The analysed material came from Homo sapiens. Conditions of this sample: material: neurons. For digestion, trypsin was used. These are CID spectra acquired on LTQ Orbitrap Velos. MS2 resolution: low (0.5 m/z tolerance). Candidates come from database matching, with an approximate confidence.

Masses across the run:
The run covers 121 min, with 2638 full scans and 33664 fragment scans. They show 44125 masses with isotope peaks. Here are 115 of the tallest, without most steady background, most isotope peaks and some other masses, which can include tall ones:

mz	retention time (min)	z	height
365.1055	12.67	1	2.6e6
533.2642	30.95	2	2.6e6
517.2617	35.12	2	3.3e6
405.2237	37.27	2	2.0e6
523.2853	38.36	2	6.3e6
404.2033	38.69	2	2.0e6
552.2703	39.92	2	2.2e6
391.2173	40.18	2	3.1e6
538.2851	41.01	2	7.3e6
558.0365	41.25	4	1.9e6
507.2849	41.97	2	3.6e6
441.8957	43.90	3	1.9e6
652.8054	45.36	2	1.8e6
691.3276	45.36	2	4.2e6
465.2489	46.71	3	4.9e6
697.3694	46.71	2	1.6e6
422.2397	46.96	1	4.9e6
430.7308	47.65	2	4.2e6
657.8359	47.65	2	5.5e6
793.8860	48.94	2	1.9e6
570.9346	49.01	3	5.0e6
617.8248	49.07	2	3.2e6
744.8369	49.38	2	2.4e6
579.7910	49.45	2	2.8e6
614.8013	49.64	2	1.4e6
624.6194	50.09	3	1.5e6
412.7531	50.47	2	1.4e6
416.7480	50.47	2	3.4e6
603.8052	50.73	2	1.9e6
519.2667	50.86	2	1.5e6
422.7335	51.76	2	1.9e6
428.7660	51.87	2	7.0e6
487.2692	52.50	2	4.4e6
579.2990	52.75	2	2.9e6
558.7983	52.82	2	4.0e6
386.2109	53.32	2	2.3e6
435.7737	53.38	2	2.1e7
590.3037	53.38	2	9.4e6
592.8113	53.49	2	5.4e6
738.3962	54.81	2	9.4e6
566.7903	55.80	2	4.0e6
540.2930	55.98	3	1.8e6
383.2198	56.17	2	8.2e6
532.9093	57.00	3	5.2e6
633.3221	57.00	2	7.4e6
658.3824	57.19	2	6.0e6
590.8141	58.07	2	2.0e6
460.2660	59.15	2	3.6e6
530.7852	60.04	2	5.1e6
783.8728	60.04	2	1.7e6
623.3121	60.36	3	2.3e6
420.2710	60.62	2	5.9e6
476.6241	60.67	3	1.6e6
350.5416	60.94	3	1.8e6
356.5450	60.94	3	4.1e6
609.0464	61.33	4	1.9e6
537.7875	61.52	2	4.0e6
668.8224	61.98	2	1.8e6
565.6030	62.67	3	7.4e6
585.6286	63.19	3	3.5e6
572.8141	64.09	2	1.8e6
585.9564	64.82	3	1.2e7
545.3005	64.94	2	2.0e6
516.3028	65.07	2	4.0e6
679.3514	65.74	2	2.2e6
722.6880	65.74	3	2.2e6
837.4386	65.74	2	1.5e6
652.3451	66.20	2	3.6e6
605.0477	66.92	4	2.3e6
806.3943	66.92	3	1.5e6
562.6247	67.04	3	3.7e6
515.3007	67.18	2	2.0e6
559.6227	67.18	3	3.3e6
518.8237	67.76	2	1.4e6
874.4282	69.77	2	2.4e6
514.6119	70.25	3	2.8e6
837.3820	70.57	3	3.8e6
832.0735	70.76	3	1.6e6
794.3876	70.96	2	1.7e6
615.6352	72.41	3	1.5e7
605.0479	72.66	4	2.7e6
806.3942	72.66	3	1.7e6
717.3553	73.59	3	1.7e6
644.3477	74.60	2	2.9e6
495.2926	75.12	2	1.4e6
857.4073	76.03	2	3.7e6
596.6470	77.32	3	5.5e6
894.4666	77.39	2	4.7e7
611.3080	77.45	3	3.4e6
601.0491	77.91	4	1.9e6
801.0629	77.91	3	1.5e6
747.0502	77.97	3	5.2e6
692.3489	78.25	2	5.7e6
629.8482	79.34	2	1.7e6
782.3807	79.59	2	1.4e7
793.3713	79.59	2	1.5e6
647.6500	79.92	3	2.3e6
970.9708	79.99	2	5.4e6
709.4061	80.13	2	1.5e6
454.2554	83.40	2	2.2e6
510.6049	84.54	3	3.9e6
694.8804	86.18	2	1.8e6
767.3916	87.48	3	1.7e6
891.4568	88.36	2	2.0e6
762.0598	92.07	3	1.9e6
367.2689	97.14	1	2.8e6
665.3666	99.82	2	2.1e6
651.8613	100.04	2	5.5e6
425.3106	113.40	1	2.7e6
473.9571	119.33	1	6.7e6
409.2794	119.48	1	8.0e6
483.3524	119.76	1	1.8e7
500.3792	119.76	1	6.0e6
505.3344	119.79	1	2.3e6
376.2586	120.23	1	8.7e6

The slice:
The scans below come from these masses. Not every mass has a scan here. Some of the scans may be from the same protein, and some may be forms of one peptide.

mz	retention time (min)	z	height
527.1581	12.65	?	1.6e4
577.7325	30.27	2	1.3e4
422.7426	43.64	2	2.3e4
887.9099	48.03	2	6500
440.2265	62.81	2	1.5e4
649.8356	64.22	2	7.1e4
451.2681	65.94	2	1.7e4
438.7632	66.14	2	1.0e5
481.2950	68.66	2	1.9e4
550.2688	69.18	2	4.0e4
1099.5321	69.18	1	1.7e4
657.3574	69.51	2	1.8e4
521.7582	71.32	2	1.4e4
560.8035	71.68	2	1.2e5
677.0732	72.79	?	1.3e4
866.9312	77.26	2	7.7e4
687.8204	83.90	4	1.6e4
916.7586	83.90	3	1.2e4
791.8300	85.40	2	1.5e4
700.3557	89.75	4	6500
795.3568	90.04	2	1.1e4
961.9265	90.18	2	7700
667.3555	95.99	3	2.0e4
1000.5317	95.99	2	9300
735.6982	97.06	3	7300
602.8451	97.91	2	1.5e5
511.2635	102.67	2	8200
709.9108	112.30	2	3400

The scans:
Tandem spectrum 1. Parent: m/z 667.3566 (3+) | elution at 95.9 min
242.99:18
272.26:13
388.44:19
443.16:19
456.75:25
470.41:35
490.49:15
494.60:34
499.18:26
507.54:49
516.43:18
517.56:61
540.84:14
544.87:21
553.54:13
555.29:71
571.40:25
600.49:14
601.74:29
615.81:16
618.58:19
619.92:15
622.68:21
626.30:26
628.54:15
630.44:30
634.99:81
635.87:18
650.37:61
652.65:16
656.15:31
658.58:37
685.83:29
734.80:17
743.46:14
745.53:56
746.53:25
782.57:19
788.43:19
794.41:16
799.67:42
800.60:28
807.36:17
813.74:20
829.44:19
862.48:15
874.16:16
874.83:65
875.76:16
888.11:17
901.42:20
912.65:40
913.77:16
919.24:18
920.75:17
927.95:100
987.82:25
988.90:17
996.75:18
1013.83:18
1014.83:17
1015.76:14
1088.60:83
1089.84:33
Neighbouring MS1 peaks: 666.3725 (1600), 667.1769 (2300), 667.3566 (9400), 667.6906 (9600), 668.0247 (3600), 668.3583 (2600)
Call: LQDLTNNITLEDLEQLK
Confidence in the match: secure
Protein: Astrocytic phosphoprotein PEA-15 (PEA15, Q15121)
Labelled peaks:
927.95,b16^2+
1088.60,y9
555.29,b10-H2O^2+
874.83,y7
517.56,y4
745.53,y6
507.54,b9^2+
799.67,b7
912.65,b8
658.58,y11^2+
470.41,b4
494.60,y8^2+
630.44,y5
601.74,y10^2+
800.60,b7 M+1
571.40,b5
987.82,y8
746.53,y6 M+1
544.87,y9^2+
388.44,y3
782.57,b7-NH3
1013.83,b9
988.90,y8 M+1
807.36,b14^2+
913.77,b8 M+1
875.76,y7 M+1
628.54,b11^2+
553.54,b5-H2O

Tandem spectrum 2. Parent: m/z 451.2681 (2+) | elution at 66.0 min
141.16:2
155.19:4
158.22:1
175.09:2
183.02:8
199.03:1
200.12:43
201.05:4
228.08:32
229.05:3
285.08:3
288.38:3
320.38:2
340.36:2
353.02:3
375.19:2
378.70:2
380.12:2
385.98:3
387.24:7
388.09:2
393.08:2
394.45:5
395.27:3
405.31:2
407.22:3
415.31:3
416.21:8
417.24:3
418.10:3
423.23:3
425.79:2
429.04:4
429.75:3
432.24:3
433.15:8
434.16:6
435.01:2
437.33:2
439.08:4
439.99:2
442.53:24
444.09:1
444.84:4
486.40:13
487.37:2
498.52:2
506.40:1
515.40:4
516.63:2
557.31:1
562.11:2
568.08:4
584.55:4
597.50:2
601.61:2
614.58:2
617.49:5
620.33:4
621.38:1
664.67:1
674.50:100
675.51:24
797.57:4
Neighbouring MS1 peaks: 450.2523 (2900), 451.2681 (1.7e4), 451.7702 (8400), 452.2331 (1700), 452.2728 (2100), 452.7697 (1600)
Call: C(pam)IVQVIR
Confidence in the match: favoured
Other possibilities: C(pam)IQVVIR - outside chance
The order of two neighbouring residues is in doubt.
Protein: Protein MMS22-like (MMS22L, Q6ZRQ5), if the peptide is right
Labelled peaks, taking the likeliest candidate:
442.53,precursor-H2O^2+
175.09,y1

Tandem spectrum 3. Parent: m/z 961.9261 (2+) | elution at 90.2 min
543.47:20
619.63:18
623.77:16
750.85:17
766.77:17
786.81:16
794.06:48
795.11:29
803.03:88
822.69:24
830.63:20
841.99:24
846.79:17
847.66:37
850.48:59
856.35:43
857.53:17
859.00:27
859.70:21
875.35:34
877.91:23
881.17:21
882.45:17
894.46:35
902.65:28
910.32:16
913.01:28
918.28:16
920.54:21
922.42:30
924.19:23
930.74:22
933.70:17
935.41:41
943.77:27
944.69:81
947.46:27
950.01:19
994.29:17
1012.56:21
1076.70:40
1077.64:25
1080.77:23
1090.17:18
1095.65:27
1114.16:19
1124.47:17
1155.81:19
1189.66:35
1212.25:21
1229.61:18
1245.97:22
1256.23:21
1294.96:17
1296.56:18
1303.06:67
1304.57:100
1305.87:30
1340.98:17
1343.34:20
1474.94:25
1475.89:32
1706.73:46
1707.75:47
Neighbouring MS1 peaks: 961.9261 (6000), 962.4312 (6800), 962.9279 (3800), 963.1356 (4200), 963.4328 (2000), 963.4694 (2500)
Call: M(ox)HDYDGNNLLDGLELST
Confidence in the match: uncertain
Protein: Multiple coagulation factor deficiency protein 2 (MCFD2, Q8NI22), if the peptide is right
Labelled peaks:
1304.57,b11
1076.70,b9
847.66,y8
1189.66,b10
902.65,b16^2+
1474.94,b13
1077.64,b9 M+1
1245.97,y12
619.63,y6

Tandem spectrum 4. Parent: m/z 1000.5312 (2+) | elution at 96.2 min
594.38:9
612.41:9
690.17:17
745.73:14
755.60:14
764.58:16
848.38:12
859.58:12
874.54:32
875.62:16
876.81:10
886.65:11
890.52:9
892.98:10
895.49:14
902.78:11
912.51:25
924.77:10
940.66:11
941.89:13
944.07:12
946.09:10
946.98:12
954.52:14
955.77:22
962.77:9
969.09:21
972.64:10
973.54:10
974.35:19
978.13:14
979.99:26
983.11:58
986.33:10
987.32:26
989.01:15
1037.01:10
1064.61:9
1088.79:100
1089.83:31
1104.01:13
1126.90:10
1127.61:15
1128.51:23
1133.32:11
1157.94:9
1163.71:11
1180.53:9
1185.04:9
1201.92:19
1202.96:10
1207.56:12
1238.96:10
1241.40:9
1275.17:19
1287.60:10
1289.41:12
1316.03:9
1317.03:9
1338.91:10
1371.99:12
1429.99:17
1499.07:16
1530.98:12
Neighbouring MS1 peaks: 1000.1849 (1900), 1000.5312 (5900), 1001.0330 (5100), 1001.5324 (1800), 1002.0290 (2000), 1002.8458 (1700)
Same neutral mass as scan 1, in a different charge state and at about the same time. Shared peaks include that scan's b8, y6, y7 and y9.
Call: LQDLTNNITLEDLEQLK
Confidence in the match: secure
Protein: Astrocytic phosphoprotein PEA-15 (PEA15, Q15121)
Labelled peaks:
1088.79,y9
874.54,y7
1089.83,y9 M+1
912.51,b8
1201.92,y10
1429.99,y12
875.62,y7 M+1
745.73,y6
1530.98,y13
1126.90,b10
1202.96,y10 M+1
1316.03,y11

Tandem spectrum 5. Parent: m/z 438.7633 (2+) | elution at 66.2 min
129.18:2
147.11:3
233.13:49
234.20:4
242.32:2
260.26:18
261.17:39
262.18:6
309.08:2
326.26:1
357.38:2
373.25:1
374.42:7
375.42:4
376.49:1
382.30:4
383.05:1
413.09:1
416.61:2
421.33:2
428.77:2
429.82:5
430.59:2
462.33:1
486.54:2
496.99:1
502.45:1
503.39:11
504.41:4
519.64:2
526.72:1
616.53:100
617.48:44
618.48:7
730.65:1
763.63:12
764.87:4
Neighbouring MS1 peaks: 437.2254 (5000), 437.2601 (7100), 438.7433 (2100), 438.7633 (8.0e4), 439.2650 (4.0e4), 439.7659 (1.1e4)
Call: IFLQDIK
Confidence in the match: probable
Labelled peaks:
616.53,y5
233.13,a2
261.17,b2
260.26,y2
763.63,y6
503.39,y4
374.42,b3
429.82,precursor-H2O^2+
504.41,y4 M+1
382.30,y6^2+
147.11,y1

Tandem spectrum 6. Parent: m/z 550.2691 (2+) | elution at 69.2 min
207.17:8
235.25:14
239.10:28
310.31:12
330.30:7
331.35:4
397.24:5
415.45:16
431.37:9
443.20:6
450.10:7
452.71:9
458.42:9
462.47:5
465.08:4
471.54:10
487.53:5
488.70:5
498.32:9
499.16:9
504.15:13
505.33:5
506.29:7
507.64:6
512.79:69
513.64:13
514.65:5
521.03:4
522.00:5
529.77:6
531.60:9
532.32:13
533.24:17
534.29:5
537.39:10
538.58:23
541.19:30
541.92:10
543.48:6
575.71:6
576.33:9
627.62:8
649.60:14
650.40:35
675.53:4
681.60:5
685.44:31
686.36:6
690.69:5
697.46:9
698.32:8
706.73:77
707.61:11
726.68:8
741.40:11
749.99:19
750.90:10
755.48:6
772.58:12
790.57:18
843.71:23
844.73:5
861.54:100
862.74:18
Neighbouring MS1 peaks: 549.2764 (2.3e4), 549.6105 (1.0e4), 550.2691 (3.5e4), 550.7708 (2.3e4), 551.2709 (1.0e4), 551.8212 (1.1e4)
Call: LTISPDYAYG
Confidence in the match: secure
Protein: Peptidyl-prolyl cis-trans isomerase FKBP1A (FKBP1A, P62942) (or a close relative)
Labelled peaks:
861.54,b8
685.44,y6
862.74,b8 M+1
790.57,b7
415.45,b4
772.58,b7-H2O or y7
310.31,y3
627.62,b6
686.36,y6 M+1

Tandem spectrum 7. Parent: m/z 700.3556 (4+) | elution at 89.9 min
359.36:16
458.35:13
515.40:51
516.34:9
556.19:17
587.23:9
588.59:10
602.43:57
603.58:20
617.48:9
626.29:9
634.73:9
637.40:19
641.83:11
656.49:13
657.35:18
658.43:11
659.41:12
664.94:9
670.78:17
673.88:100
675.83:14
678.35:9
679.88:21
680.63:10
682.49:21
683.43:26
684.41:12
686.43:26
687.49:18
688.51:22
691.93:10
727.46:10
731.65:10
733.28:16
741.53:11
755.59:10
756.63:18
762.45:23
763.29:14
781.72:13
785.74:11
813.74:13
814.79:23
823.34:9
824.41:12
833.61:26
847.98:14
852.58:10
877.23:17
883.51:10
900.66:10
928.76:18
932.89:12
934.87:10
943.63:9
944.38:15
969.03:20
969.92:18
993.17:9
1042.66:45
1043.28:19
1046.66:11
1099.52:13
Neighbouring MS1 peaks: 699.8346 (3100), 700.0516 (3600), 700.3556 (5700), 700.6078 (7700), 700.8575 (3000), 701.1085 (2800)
Call: DKDDQEWESPSPPKPTVFISGVIAR
Confidence in the match: secure
Protein: Death-associated protein 1 (DAP, P51397)
Labelled peaks:
602.43,y6
515.40,y5
1042.66,b18^2+
833.61,y16^2+
969.03,b17^2+
603.58,y6 M+1
756.63,b13^2+
877.23,y17^2+
359.36,y3 or b3
1099.52,y20^2+ or b19^2+
458.35,y4
659.41,b11^2+
741.53,y14^2+
516.34,y5 M+1
943.63,y9-H2O

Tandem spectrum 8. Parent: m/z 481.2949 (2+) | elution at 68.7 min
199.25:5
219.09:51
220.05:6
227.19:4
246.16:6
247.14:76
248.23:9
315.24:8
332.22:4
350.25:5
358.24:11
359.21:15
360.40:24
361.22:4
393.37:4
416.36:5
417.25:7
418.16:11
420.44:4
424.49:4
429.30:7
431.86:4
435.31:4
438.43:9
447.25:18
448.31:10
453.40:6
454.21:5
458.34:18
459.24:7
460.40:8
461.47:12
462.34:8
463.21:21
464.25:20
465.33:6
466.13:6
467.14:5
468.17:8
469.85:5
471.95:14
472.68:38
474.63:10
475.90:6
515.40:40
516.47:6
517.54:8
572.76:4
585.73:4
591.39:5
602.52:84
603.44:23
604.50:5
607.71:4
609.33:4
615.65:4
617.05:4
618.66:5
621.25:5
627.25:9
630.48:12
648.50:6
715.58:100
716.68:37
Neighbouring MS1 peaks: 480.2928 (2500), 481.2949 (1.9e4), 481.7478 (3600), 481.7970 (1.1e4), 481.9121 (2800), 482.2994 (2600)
Compared with scan 7, this peptide measures about 1836.82 Da lighter. The peaks in common include scan 7's y4, y5 and y6.
Call: VFISGVIAR
Confidence in the match: secure
Protein: Death-associated protein 1 (DAP, P51397)
Labelled peaks:
715.58,y7
602.52,y6
247.14,b2
219.09,a2
515.40,y5
472.68,precursor-H2O^2+
716.68,y7 M+1
360.40,b3
447.25,b4
458.34,y4
359.21,y3
358.24,y7^2+
429.30,b4-H2O
459.24,y4 M+1
516.47,y5 M+1
246.16,y2
361.22,b3 M+1
332.22,a3

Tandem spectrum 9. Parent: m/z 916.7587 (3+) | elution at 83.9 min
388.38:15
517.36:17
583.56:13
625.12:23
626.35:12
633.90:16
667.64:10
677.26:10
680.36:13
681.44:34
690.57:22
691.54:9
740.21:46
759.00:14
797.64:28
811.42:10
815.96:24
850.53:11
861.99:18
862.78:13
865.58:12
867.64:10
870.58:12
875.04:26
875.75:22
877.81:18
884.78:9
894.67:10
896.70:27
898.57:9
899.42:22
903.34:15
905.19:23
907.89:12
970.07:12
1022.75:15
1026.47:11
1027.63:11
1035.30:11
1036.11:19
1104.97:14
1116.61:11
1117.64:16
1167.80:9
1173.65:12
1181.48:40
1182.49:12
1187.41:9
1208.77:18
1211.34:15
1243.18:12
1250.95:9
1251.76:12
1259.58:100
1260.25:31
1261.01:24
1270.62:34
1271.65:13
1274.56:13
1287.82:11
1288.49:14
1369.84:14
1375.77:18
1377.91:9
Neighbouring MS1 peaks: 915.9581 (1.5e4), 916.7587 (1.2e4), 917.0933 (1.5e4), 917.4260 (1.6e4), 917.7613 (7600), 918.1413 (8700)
Call: HAHLTDTEIM(ox)TLVDETNMYEGVGR
Confidence in the match: secure
Protein: Prefoldin subunit 1 (PFDN1, O60925)
Labelled peaks:
740.21,b13^2+
1181.48,b20^2+
681.44,b12-H2O^2+
1270.62,y11
797.64,b14^2+
690.57,b12^2+ or b18^3+
861.99,b15^2+
517.36,y5
633.90,b11^2+
388.38,y4
1369.84,y12
583.56,b10^2+
680.36,y6
1271.65,y11 M+1
1035.30,b18^2+
1026.47,y9
1116.61,b19^2+
1287.82,b23^2+
811.42,y7

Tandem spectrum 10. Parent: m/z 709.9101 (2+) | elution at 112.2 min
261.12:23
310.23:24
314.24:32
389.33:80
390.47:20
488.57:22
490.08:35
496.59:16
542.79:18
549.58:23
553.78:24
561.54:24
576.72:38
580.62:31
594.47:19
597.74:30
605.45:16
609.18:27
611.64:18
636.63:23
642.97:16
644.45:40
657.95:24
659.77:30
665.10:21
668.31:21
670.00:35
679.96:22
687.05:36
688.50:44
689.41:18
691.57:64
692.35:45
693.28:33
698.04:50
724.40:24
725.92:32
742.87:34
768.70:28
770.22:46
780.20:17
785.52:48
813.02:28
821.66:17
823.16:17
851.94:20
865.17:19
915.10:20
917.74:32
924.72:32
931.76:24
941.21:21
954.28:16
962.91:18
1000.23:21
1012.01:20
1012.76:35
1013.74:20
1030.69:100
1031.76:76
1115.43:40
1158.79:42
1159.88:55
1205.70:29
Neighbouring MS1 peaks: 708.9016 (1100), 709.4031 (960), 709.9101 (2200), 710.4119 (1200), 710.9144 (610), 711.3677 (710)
Call: TLVFDVELLKLE
Confidence in the match: probable
Protein: Peptidyl-prolyl cis-trans isomerase FKBP1A (FKBP1A, P62942) (or a close relative)
Labelled peaks:
1030.69,b9
389.33,y3
1031.76,b9 M+1
1158.79,b10
314.24,b3
659.77,y11^2+
261.12,y2
636.63,b11^2+
390.47,y3 M+1

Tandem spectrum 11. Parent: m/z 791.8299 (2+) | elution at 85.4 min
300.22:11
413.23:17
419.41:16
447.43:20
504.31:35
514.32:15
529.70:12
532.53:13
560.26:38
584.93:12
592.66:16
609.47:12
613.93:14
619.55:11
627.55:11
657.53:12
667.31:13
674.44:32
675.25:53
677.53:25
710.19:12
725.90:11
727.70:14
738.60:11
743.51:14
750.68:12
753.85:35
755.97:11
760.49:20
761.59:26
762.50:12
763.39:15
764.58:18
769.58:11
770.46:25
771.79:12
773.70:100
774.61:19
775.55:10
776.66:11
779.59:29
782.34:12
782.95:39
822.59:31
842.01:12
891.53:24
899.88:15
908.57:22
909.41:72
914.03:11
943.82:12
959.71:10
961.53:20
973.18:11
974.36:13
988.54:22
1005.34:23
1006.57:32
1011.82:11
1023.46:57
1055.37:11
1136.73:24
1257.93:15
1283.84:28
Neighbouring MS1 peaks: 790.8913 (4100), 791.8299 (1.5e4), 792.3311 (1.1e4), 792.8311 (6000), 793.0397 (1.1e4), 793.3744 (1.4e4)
Call: IADFLNSFDM(ox)SC(triox)R
Confidence in the match: probable
Protein: Protein BRICK1 (BRK1, Q8WUW1)
Labelled peaks:
909.41,y7
1023.46,y8
675.25,y5
782.95,precursor-H2O^2+
560.26,y4 or b5
674.44,b6
822.59,y6
761.59,b7
1136.73,y9
891.53,b8-NH3 or y7-H2O
908.57,b8
447.43,b4
413.23,y3
419.41,a4
743.51,b7-H2O
532.53,a5
762.50,b7 M+1
300.22,b3

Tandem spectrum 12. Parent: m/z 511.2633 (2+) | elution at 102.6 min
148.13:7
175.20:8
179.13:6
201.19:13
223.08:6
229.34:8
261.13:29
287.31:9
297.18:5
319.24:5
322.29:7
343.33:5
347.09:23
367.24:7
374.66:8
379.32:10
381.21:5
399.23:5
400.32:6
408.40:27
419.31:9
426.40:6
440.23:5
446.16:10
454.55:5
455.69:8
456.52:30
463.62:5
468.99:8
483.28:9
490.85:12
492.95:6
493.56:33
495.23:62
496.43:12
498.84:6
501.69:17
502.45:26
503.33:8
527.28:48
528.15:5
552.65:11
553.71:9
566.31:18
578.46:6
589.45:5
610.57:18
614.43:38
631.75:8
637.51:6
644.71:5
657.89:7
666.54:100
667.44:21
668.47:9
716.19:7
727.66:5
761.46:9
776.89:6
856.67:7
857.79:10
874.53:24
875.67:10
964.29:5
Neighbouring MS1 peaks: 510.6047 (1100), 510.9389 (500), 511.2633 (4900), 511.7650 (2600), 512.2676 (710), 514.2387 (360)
Call: DINLASFIE
Confidence in the match: secure
Protein: Pterin-4-alpha-carbinolamine dehydratase (PCBD1, P61457)
Labelled peaks:
495.23,y4
527.28,b5
614.43,b6
456.52,b4
261.13,y2
408.40,y3
502.45,precursor-H2O^2+
874.53,b8
566.31,y5
201.19,a2
496.43,y4 M+1
875.67,b8 M+1
761.46,b7
229.34,b2
148.13,y1
343.33,b3
528.15,b5 M+1

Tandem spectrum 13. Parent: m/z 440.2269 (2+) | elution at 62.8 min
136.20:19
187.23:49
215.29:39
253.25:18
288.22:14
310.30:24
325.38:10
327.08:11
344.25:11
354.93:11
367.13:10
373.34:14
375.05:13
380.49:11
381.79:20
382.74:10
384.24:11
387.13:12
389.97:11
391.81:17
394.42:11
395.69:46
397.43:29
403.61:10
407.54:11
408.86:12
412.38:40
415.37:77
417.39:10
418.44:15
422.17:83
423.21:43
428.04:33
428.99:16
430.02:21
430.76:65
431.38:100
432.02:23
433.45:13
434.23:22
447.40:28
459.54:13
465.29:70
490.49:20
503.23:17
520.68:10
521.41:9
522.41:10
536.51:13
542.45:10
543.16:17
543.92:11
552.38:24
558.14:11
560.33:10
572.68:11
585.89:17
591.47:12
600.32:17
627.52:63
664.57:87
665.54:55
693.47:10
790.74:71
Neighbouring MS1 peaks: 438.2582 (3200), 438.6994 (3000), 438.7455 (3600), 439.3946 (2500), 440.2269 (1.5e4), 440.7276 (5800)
Compared with scan 6, the neutral mass is about 220.08 Da lighter. The peaks in common include that scan's b4 and b6. Moved by the same mass: scan 6's y6 to 465.29 (y4 here).
Call: LTISPDYA
Confidence in the match: secure
Protein: Peptidyl-prolyl cis-trans isomerase FKBP1A (FKBP1A, P62942) (or a close relative)
Labelled peaks:
431.38,precursor-H2O^2+
415.37,b4
465.29,y4
627.52,b6
187.23,a2
215.29,b2
397.43,b4-H2O
310.30,b3-H2O
552.38,y5
136.20,immonium Y
253.25,y2

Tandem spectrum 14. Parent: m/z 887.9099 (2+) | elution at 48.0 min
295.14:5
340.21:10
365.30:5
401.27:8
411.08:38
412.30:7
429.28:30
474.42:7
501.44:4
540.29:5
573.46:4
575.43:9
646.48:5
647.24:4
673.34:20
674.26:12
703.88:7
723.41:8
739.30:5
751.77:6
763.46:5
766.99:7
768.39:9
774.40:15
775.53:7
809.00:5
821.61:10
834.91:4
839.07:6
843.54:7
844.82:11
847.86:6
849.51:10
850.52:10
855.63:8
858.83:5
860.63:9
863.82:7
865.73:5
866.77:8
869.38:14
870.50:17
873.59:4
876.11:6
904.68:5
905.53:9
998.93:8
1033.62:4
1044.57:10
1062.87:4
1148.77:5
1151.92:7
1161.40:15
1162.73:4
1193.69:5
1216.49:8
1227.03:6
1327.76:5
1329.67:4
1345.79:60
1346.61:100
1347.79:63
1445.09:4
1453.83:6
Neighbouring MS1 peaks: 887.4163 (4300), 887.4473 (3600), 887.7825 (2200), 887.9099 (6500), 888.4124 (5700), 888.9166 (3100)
Call: LFPAPSEKSHEETDST
Confidence in the match: uncertain
Protein: Secretogranin-3 (SCG3, Q8WXD2), if the peptide is right
Labelled peaks:
1346.61,y12
1347.79,y12 M+1
411.08,b4-H2O
429.28,b4
870.50,b8
340.21,b3-H2O
905.53,y8
401.27,a4
1453.83,b13
1329.67,y12-NH3
1033.62,y9

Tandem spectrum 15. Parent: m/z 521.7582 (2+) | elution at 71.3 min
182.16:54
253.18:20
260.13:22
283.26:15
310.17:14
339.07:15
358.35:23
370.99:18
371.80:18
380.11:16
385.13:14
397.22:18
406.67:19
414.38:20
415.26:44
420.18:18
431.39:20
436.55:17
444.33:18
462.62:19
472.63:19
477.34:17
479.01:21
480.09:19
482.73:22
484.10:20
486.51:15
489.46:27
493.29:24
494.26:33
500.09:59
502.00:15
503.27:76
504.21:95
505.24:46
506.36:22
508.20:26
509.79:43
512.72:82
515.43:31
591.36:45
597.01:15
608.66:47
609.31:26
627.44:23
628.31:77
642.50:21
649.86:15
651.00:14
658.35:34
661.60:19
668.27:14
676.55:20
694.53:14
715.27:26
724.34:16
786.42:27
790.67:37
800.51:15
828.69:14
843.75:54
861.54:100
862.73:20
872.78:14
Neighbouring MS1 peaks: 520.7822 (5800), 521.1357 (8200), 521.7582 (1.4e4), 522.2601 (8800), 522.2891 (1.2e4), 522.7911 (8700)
Compared with scan 6, the neutral mass is about 57.02 Da lighter. Recurring here: that scan's b4, b6, b7 and b8. Shifted by that mass: that scan's y3 to 253.18 (y2 here), y6 to 628.31 (y5 here).
Call: LTISPDYAY
Confidence in the match: secure
Protein: Peptidyl-prolyl cis-trans isomerase FKBP1A (FKBP1A, P62942) (or a close relative)
Labelled peaks:
861.54,b8
512.72,precursor-H2O^2+
628.31,y5
182.16,y1
415.26,b4
790.67,b7
715.27,y6
609.31,b6-H2O
627.44,b6
862.73,b8 M+1
253.18,y2
310.17,b3-H2O

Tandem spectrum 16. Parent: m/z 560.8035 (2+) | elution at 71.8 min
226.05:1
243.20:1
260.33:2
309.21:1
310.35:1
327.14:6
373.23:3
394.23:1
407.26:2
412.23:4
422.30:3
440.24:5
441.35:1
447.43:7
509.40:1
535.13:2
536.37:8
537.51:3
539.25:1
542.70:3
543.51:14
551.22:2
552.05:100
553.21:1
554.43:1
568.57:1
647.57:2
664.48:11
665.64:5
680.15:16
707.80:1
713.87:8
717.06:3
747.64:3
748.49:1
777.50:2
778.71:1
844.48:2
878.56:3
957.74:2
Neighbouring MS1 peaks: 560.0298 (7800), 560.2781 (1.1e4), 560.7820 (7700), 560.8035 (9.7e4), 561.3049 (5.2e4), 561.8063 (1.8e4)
Call: QNTLQEFLK
Confidence in the match: secure
Protein: SH3 domain-binding glutamic acid-rich-like protein 3 (SH3BGRL3, Q9H299)
Labelled peaks:
552.05,precursor-H2O^2+
664.48,y5
536.37,y4
327.14,b3-NH3
440.24,b4-NH3
665.64,y5 M+1
878.56,y7
537.51,y4 M+1
844.48,b7-NH3
407.26,y3
777.50,y6
260.33,y2
441.35,b4-NH3 M+1

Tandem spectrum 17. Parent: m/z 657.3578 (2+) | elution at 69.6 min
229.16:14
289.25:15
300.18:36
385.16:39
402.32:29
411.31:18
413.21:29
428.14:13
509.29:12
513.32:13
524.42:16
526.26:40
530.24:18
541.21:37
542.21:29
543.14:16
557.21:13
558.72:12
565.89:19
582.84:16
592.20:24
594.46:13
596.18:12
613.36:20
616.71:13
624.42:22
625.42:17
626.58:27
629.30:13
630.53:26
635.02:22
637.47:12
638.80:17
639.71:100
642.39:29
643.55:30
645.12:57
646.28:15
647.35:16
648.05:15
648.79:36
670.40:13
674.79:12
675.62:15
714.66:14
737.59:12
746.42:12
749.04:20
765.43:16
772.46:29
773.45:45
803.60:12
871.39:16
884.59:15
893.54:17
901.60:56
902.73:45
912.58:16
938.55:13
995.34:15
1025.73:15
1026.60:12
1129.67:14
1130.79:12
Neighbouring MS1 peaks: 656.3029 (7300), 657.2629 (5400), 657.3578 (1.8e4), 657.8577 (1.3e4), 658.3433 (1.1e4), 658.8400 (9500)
Call: LADIQIEQ(deam)LNR
Confidence in the match: uncertain
Other possibilities: LADIQ(deam)IEQLNR - outside chance
Localization is not certain.
Protein: Prefoldin subunit 1 (PFDN1, O60925)
Labelled peaks, taking the likeliest candidate:
901.60,y7
773.45,y6
385.16,y3-NH3 or a4
541.21,b5
300.18,b3
648.79,precursor-H2O^2+
402.32,y3
413.21,b4
642.39,y5-H2O
912.58,b8
765.43,b7-H2O
1025.73,b9
289.25,y2
1129.67,y9
513.32,y4-H2O or a5
1130.79,y9 M+1
637.47,b6-NH3
1026.60,b9 M+1

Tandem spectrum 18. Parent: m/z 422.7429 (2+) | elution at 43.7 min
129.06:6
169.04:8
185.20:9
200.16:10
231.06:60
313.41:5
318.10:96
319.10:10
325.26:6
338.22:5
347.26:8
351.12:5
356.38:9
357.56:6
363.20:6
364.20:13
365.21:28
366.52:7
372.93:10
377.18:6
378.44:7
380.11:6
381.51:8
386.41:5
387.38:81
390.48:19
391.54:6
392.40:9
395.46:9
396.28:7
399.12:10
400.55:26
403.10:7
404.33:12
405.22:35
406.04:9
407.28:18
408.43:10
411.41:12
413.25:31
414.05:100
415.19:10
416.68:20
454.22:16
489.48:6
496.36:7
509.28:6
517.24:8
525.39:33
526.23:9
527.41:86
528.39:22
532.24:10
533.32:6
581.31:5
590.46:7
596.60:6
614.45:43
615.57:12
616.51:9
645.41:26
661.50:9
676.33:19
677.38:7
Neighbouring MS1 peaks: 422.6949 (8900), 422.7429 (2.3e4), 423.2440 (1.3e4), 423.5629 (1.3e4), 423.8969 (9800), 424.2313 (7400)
Call: AKLTISPD
Confidence in the match: secure
Protein: Peptidyl-prolyl cis-trans isomerase FKBP1A (FKBP1A, P62942) (or a close relative)
Labelled peaks:
414.05,precursor-H2O^2+
318.10,y3
527.41,b5
387.38,y7^2+
231.06,y2
614.45,b6
645.41,y6
528.39,b5 M+1
615.57,b6 M+1
532.24,y5
200.16,b2
509.28,b5-H2O

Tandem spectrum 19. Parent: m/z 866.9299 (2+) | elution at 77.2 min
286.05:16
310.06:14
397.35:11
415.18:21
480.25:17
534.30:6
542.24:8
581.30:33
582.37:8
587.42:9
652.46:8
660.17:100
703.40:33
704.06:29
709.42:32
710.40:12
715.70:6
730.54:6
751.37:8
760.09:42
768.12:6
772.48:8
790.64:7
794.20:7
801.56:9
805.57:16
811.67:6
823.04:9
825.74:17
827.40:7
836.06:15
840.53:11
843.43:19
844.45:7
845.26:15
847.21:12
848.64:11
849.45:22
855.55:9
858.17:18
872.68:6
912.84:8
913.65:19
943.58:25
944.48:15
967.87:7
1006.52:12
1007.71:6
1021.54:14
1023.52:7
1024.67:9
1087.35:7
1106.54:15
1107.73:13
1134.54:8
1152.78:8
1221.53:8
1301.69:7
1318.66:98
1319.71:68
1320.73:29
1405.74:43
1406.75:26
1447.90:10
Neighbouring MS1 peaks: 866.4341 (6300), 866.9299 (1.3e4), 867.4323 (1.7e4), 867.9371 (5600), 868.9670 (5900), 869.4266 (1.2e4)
Compared with scan 6, this peptide measures about 633.32 Da heavier. Recurring here: that scan's b4 and b7. Shifted by that mass: that scan's y3 to 943.58 (y10 here), y6 to 1318.66 (y13 here).
Call: LTISPDYAYGATGHPGI
Confidence in the match: secure
Protein: Peptidyl-prolyl cis-trans isomerase FKBP1A (FKBP1A, P62942) (or a close relative)
Labelled peaks:
660.17,y13^2+
1318.66,y13
1319.71,y13 M+1
1405.74,y14
760.09,y15^2+
703.40,y14^2+
581.30,y6
709.42,y8
1406.75,y14 M+1
943.58,y10
415.18,b4
843.43,b8-H2O
858.17,precursor-H2O^2+
480.25,y5
286.05,y3
1106.54,y11
944.48,y10 M+1
310.06,b3-H2O
1107.73,y11 M+1
710.40,y8 M+1
1006.52,b9-H2O
397.35,b4-H2O
1447.90,b14
801.56,b16^2+ or y16-H2O^2+
1024.67,b9
582.37,y6 M+1
1152.78,b11
772.48,b7-H2O
652.46,y7
1134.54,b11-H2O
1221.53,y12
844.45,b8-H2O M+1
790.64,b7
872.68,y9
1007.71,b9-H2O M+1

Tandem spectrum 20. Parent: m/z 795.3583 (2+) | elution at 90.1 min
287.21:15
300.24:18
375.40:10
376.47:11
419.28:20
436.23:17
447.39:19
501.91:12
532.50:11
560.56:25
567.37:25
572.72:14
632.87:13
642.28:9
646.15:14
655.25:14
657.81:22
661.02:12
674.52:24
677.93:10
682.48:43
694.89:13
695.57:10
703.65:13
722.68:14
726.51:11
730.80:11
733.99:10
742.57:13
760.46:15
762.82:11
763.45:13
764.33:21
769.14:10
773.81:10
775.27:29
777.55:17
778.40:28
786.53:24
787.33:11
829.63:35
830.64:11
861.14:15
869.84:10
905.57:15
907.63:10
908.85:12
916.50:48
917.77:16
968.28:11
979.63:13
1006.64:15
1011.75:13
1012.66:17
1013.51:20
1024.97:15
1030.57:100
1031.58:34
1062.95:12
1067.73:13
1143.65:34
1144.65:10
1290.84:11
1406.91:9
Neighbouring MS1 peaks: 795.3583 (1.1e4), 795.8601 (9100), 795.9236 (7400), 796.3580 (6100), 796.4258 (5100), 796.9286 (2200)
Relative to scan 11, this peptide measures about 7.06 Da heavier. The peaks in common include that scan's b3, b4 and b6. Shifted by that mass: scan 11's y5 to 682.48, y6 to 829.63, y7 to 916.50, y8 to 1030.57, y9 to 1143.65.
Call: IADFLNSFDMSC(pam)R
Confidence in the match: secure
Protein: Protein BRICK1 (BRK1, Q8WUW1)
Labelled peaks:
1030.57,y8
916.50,y7
682.48,y5
829.63,y6
1143.65,y9
1031.58,y8 M+1
560.56,b5
567.37,y4
786.53,precursor-H2O^2+
674.52,b6
1013.51,y8-NH3
419.28,y3-NH3 or a4
447.39,b4
300.24,b3
436.23,y3
1006.64,b9-NH3
646.15,y10^2+
703.65,y11^2+
532.50,a5
830.64,y6 M+1
1290.84,y10
1144.65,y9 M+1

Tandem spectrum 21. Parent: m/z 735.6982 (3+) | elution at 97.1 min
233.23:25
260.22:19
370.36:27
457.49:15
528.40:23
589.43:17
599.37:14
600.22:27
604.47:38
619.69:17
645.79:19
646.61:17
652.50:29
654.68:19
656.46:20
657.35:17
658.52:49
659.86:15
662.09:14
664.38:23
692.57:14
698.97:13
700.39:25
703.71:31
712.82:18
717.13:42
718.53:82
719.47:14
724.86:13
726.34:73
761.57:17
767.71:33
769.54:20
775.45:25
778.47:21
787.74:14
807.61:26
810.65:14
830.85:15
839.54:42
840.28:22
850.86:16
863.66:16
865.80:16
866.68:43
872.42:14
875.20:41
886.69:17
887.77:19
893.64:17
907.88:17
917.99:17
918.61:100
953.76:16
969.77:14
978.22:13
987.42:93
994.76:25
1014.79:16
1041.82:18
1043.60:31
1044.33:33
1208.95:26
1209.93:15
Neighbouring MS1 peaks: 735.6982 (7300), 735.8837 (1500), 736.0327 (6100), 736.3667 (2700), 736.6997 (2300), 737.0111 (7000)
Call: SNHEEEVADLLAQIQASHIT
Confidence in the match: secure
Protein: Neurofilament medium polypeptide (NEFM, P07197)
Labelled peaks:
918.61,b17^2+
987.42,b18^2+
726.34,b6
658.52,b18^3+
839.54,b15^2+
875.20,b16^2+
1043.60,b19^2+
370.36,y3
775.45,b14^2+
233.23,y2
528.40,y5
769.54,y7
656.46,y6
619.69,b11^2+
457.49,y4
978.22,b18-H2O^2+

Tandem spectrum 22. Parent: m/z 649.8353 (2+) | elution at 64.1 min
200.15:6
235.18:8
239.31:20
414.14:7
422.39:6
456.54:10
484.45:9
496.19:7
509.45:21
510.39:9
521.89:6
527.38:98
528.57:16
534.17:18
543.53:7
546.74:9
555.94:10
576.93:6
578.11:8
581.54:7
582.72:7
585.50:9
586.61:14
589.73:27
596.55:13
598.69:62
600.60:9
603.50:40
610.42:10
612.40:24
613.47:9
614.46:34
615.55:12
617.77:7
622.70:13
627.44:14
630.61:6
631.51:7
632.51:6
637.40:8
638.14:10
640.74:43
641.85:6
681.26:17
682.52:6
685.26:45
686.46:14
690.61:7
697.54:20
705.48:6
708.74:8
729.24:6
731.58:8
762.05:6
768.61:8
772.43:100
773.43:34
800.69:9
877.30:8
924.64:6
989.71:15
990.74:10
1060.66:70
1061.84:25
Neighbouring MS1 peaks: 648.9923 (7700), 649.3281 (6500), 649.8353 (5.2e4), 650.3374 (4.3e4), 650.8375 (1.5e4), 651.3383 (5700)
Against scan 6, the neutral mass is about 199.13 Da heavier. Shared peaks include that scan's y6. Moved by the same mass: scan 6's b4 to 614.46 (b6 here), b7 to 989.71 (b9 here), b8 to 1060.66 (b10 here).
Call: AKLTISPDYAYG
Confidence in the match: secure
Protein: Peptidyl-prolyl cis-trans isomerase FKBP1A (FKBP1A, P62942) (or a close relative)
Labelled peaks:
772.43,y7
527.38,b5
1060.66,b10
685.26,y6
640.74,precursor-H2O^2+
773.43,y7 M+1
614.46,b6
1061.84,b10 M+1
612.40,b11^2+
509.45,b5-H2O
239.31,y2
528.57,b5 M+1
989.71,b9
596.55,b6-H2O
615.55,b6 M+1
990.74,b9 M+1
200.15,b2

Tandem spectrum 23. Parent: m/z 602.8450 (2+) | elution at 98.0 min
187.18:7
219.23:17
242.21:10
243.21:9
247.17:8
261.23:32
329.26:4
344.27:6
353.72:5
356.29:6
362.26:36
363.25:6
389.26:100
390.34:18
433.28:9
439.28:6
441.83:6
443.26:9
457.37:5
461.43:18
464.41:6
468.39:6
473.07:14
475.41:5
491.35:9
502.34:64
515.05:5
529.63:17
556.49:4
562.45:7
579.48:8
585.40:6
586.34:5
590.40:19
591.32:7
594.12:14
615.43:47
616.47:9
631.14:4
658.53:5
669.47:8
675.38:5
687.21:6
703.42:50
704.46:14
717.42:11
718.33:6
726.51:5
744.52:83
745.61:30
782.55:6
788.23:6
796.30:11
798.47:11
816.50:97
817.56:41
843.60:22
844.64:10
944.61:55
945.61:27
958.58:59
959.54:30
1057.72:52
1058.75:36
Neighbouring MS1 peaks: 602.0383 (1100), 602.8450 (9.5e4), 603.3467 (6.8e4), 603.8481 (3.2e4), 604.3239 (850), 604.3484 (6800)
Relative to scan 10, this peptide measures about 214.13 Da lighter. The peaks in common include scan 10's y2 and y3. Shifted by that mass, divided by the ion's charge: scan 10's b9 to 816.50 (b7 here), b10 to 944.61 (b8 here), b11^2+ to 529.63 (b9^2+ here).
Call: VFDVELLKLE
Confidence in the match: secure
Protein: Peptidyl-prolyl cis-trans isomerase FKBP1A (FKBP1A, P62942) (or a close relative)
Labelled peaks:
389.26,y3
816.50,b7
744.52,y6
502.34,y4
958.58,y8
944.61,b8
1057.72,b9
703.42,b6
615.43,y5
817.56,b7 M+1
1058.75,b9 M+1
362.26,b3
261.23,y2
959.54,y8 M+1
745.61,y6 M+1
945.61,b8 M+1
843.60,y7
590.40,b5
461.43,b4
390.34,y3 M+1
219.23,a2
529.63,b9^2+
473.07,b8^2+
704.46,b6 M+1
594.12,precursor-H2O^2+
798.47,b7-H2O
844.64,y7 M+1
616.47,y5 M+1
433.28,a4
443.26,b4-H2O
247.17,b2
591.32,b5 M+1
363.25,b3 M+1
344.27,b3-H2O
675.38,a6
726.51,y6-H2O

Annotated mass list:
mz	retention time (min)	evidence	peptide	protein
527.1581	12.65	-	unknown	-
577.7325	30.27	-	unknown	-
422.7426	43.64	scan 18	AKLTISPD	FKBP1A (or a close relative)
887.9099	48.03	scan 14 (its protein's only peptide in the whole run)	LFPAPSEKSHEETDST (only a guess)	SCG3, if the peptide is right (rests on one peptide)
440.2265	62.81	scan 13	LTISPDYA	FKBP1A (or a close relative)
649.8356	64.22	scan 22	AKLTISPDYAYG	FKBP1A (or a close relative)
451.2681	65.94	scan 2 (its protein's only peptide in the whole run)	C(pam)IVQVIR (uncertain)	MMS22L, if the peptide is right (rests on one peptide)
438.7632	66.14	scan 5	IFLQDIK	-
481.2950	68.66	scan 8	VFISGVIAR	DAP
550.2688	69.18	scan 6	LTISPDYAYG	FKBP1A (or a close relative)
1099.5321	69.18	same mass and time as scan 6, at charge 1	LTISPDYAYG	FKBP1A (or a close relative)
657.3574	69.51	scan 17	LADIQIEQ(deam)LNR (site uncertain)	PFDN1
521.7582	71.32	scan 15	LTISPDYAY	FKBP1A (or a close relative)
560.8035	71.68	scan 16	QNTLQEFLK	SH3BGRL3
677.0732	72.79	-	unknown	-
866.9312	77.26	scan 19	LTISPDYAYGATGHPGI	FKBP1A (or a close relative)
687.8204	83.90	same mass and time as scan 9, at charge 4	HAHLTDTEIM(ox)TLVDETNMYEGVGR	PFDN1
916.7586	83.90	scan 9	HAHLTDTEIM(ox)TLVDETNMYEGVGR	PFDN1
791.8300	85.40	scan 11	IADFLNSFDM(ox)SC(triox)R	BRK1
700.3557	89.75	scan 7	DKDDQEWESPSPPKPTVFISGVIAR	DAP
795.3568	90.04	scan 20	IADFLNSFDMSC(pam)R	BRK1
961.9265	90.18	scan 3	M(ox)HDYDGNNLLDGLELST (uncertain)	MCFD2, if the peptide is right
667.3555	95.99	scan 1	LQDLTNNITLEDLEQLK	PEA15
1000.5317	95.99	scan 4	LQDLTNNITLEDLEQLK	PEA15
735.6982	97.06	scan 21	SNHEEEVADLLAQIQASHIT	NEFM
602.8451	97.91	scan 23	VFDVELLKLE	FKBP1A (or a close relative)
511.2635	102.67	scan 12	DINLASFIE	PCBD1
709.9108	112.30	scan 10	TLVFDVELLKLE	FKBP1A (or a close relative)

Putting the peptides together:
- Scans 6, 10, 13, 15, 18, 19, 22 and 23: 8 peptides of Peptidyl-prolyl cis-trans isomerase FKBP1A (FKBP1A, P62942). These scans cover residues 73-91 and 97-108 of its 108 residues. Each could also come from a close relative.
- Scans 7 and 8: 2 peptides of Death-associated protein 1 (DAP, P51397). These scans cover residues 41-65 of its 102 residues.
- Scans 9 and 17: 2 peptides of Prefoldin subunit 1 (PFDN1, O60925). These scans cover residues 29-39 and 43-66 of its 122 residues.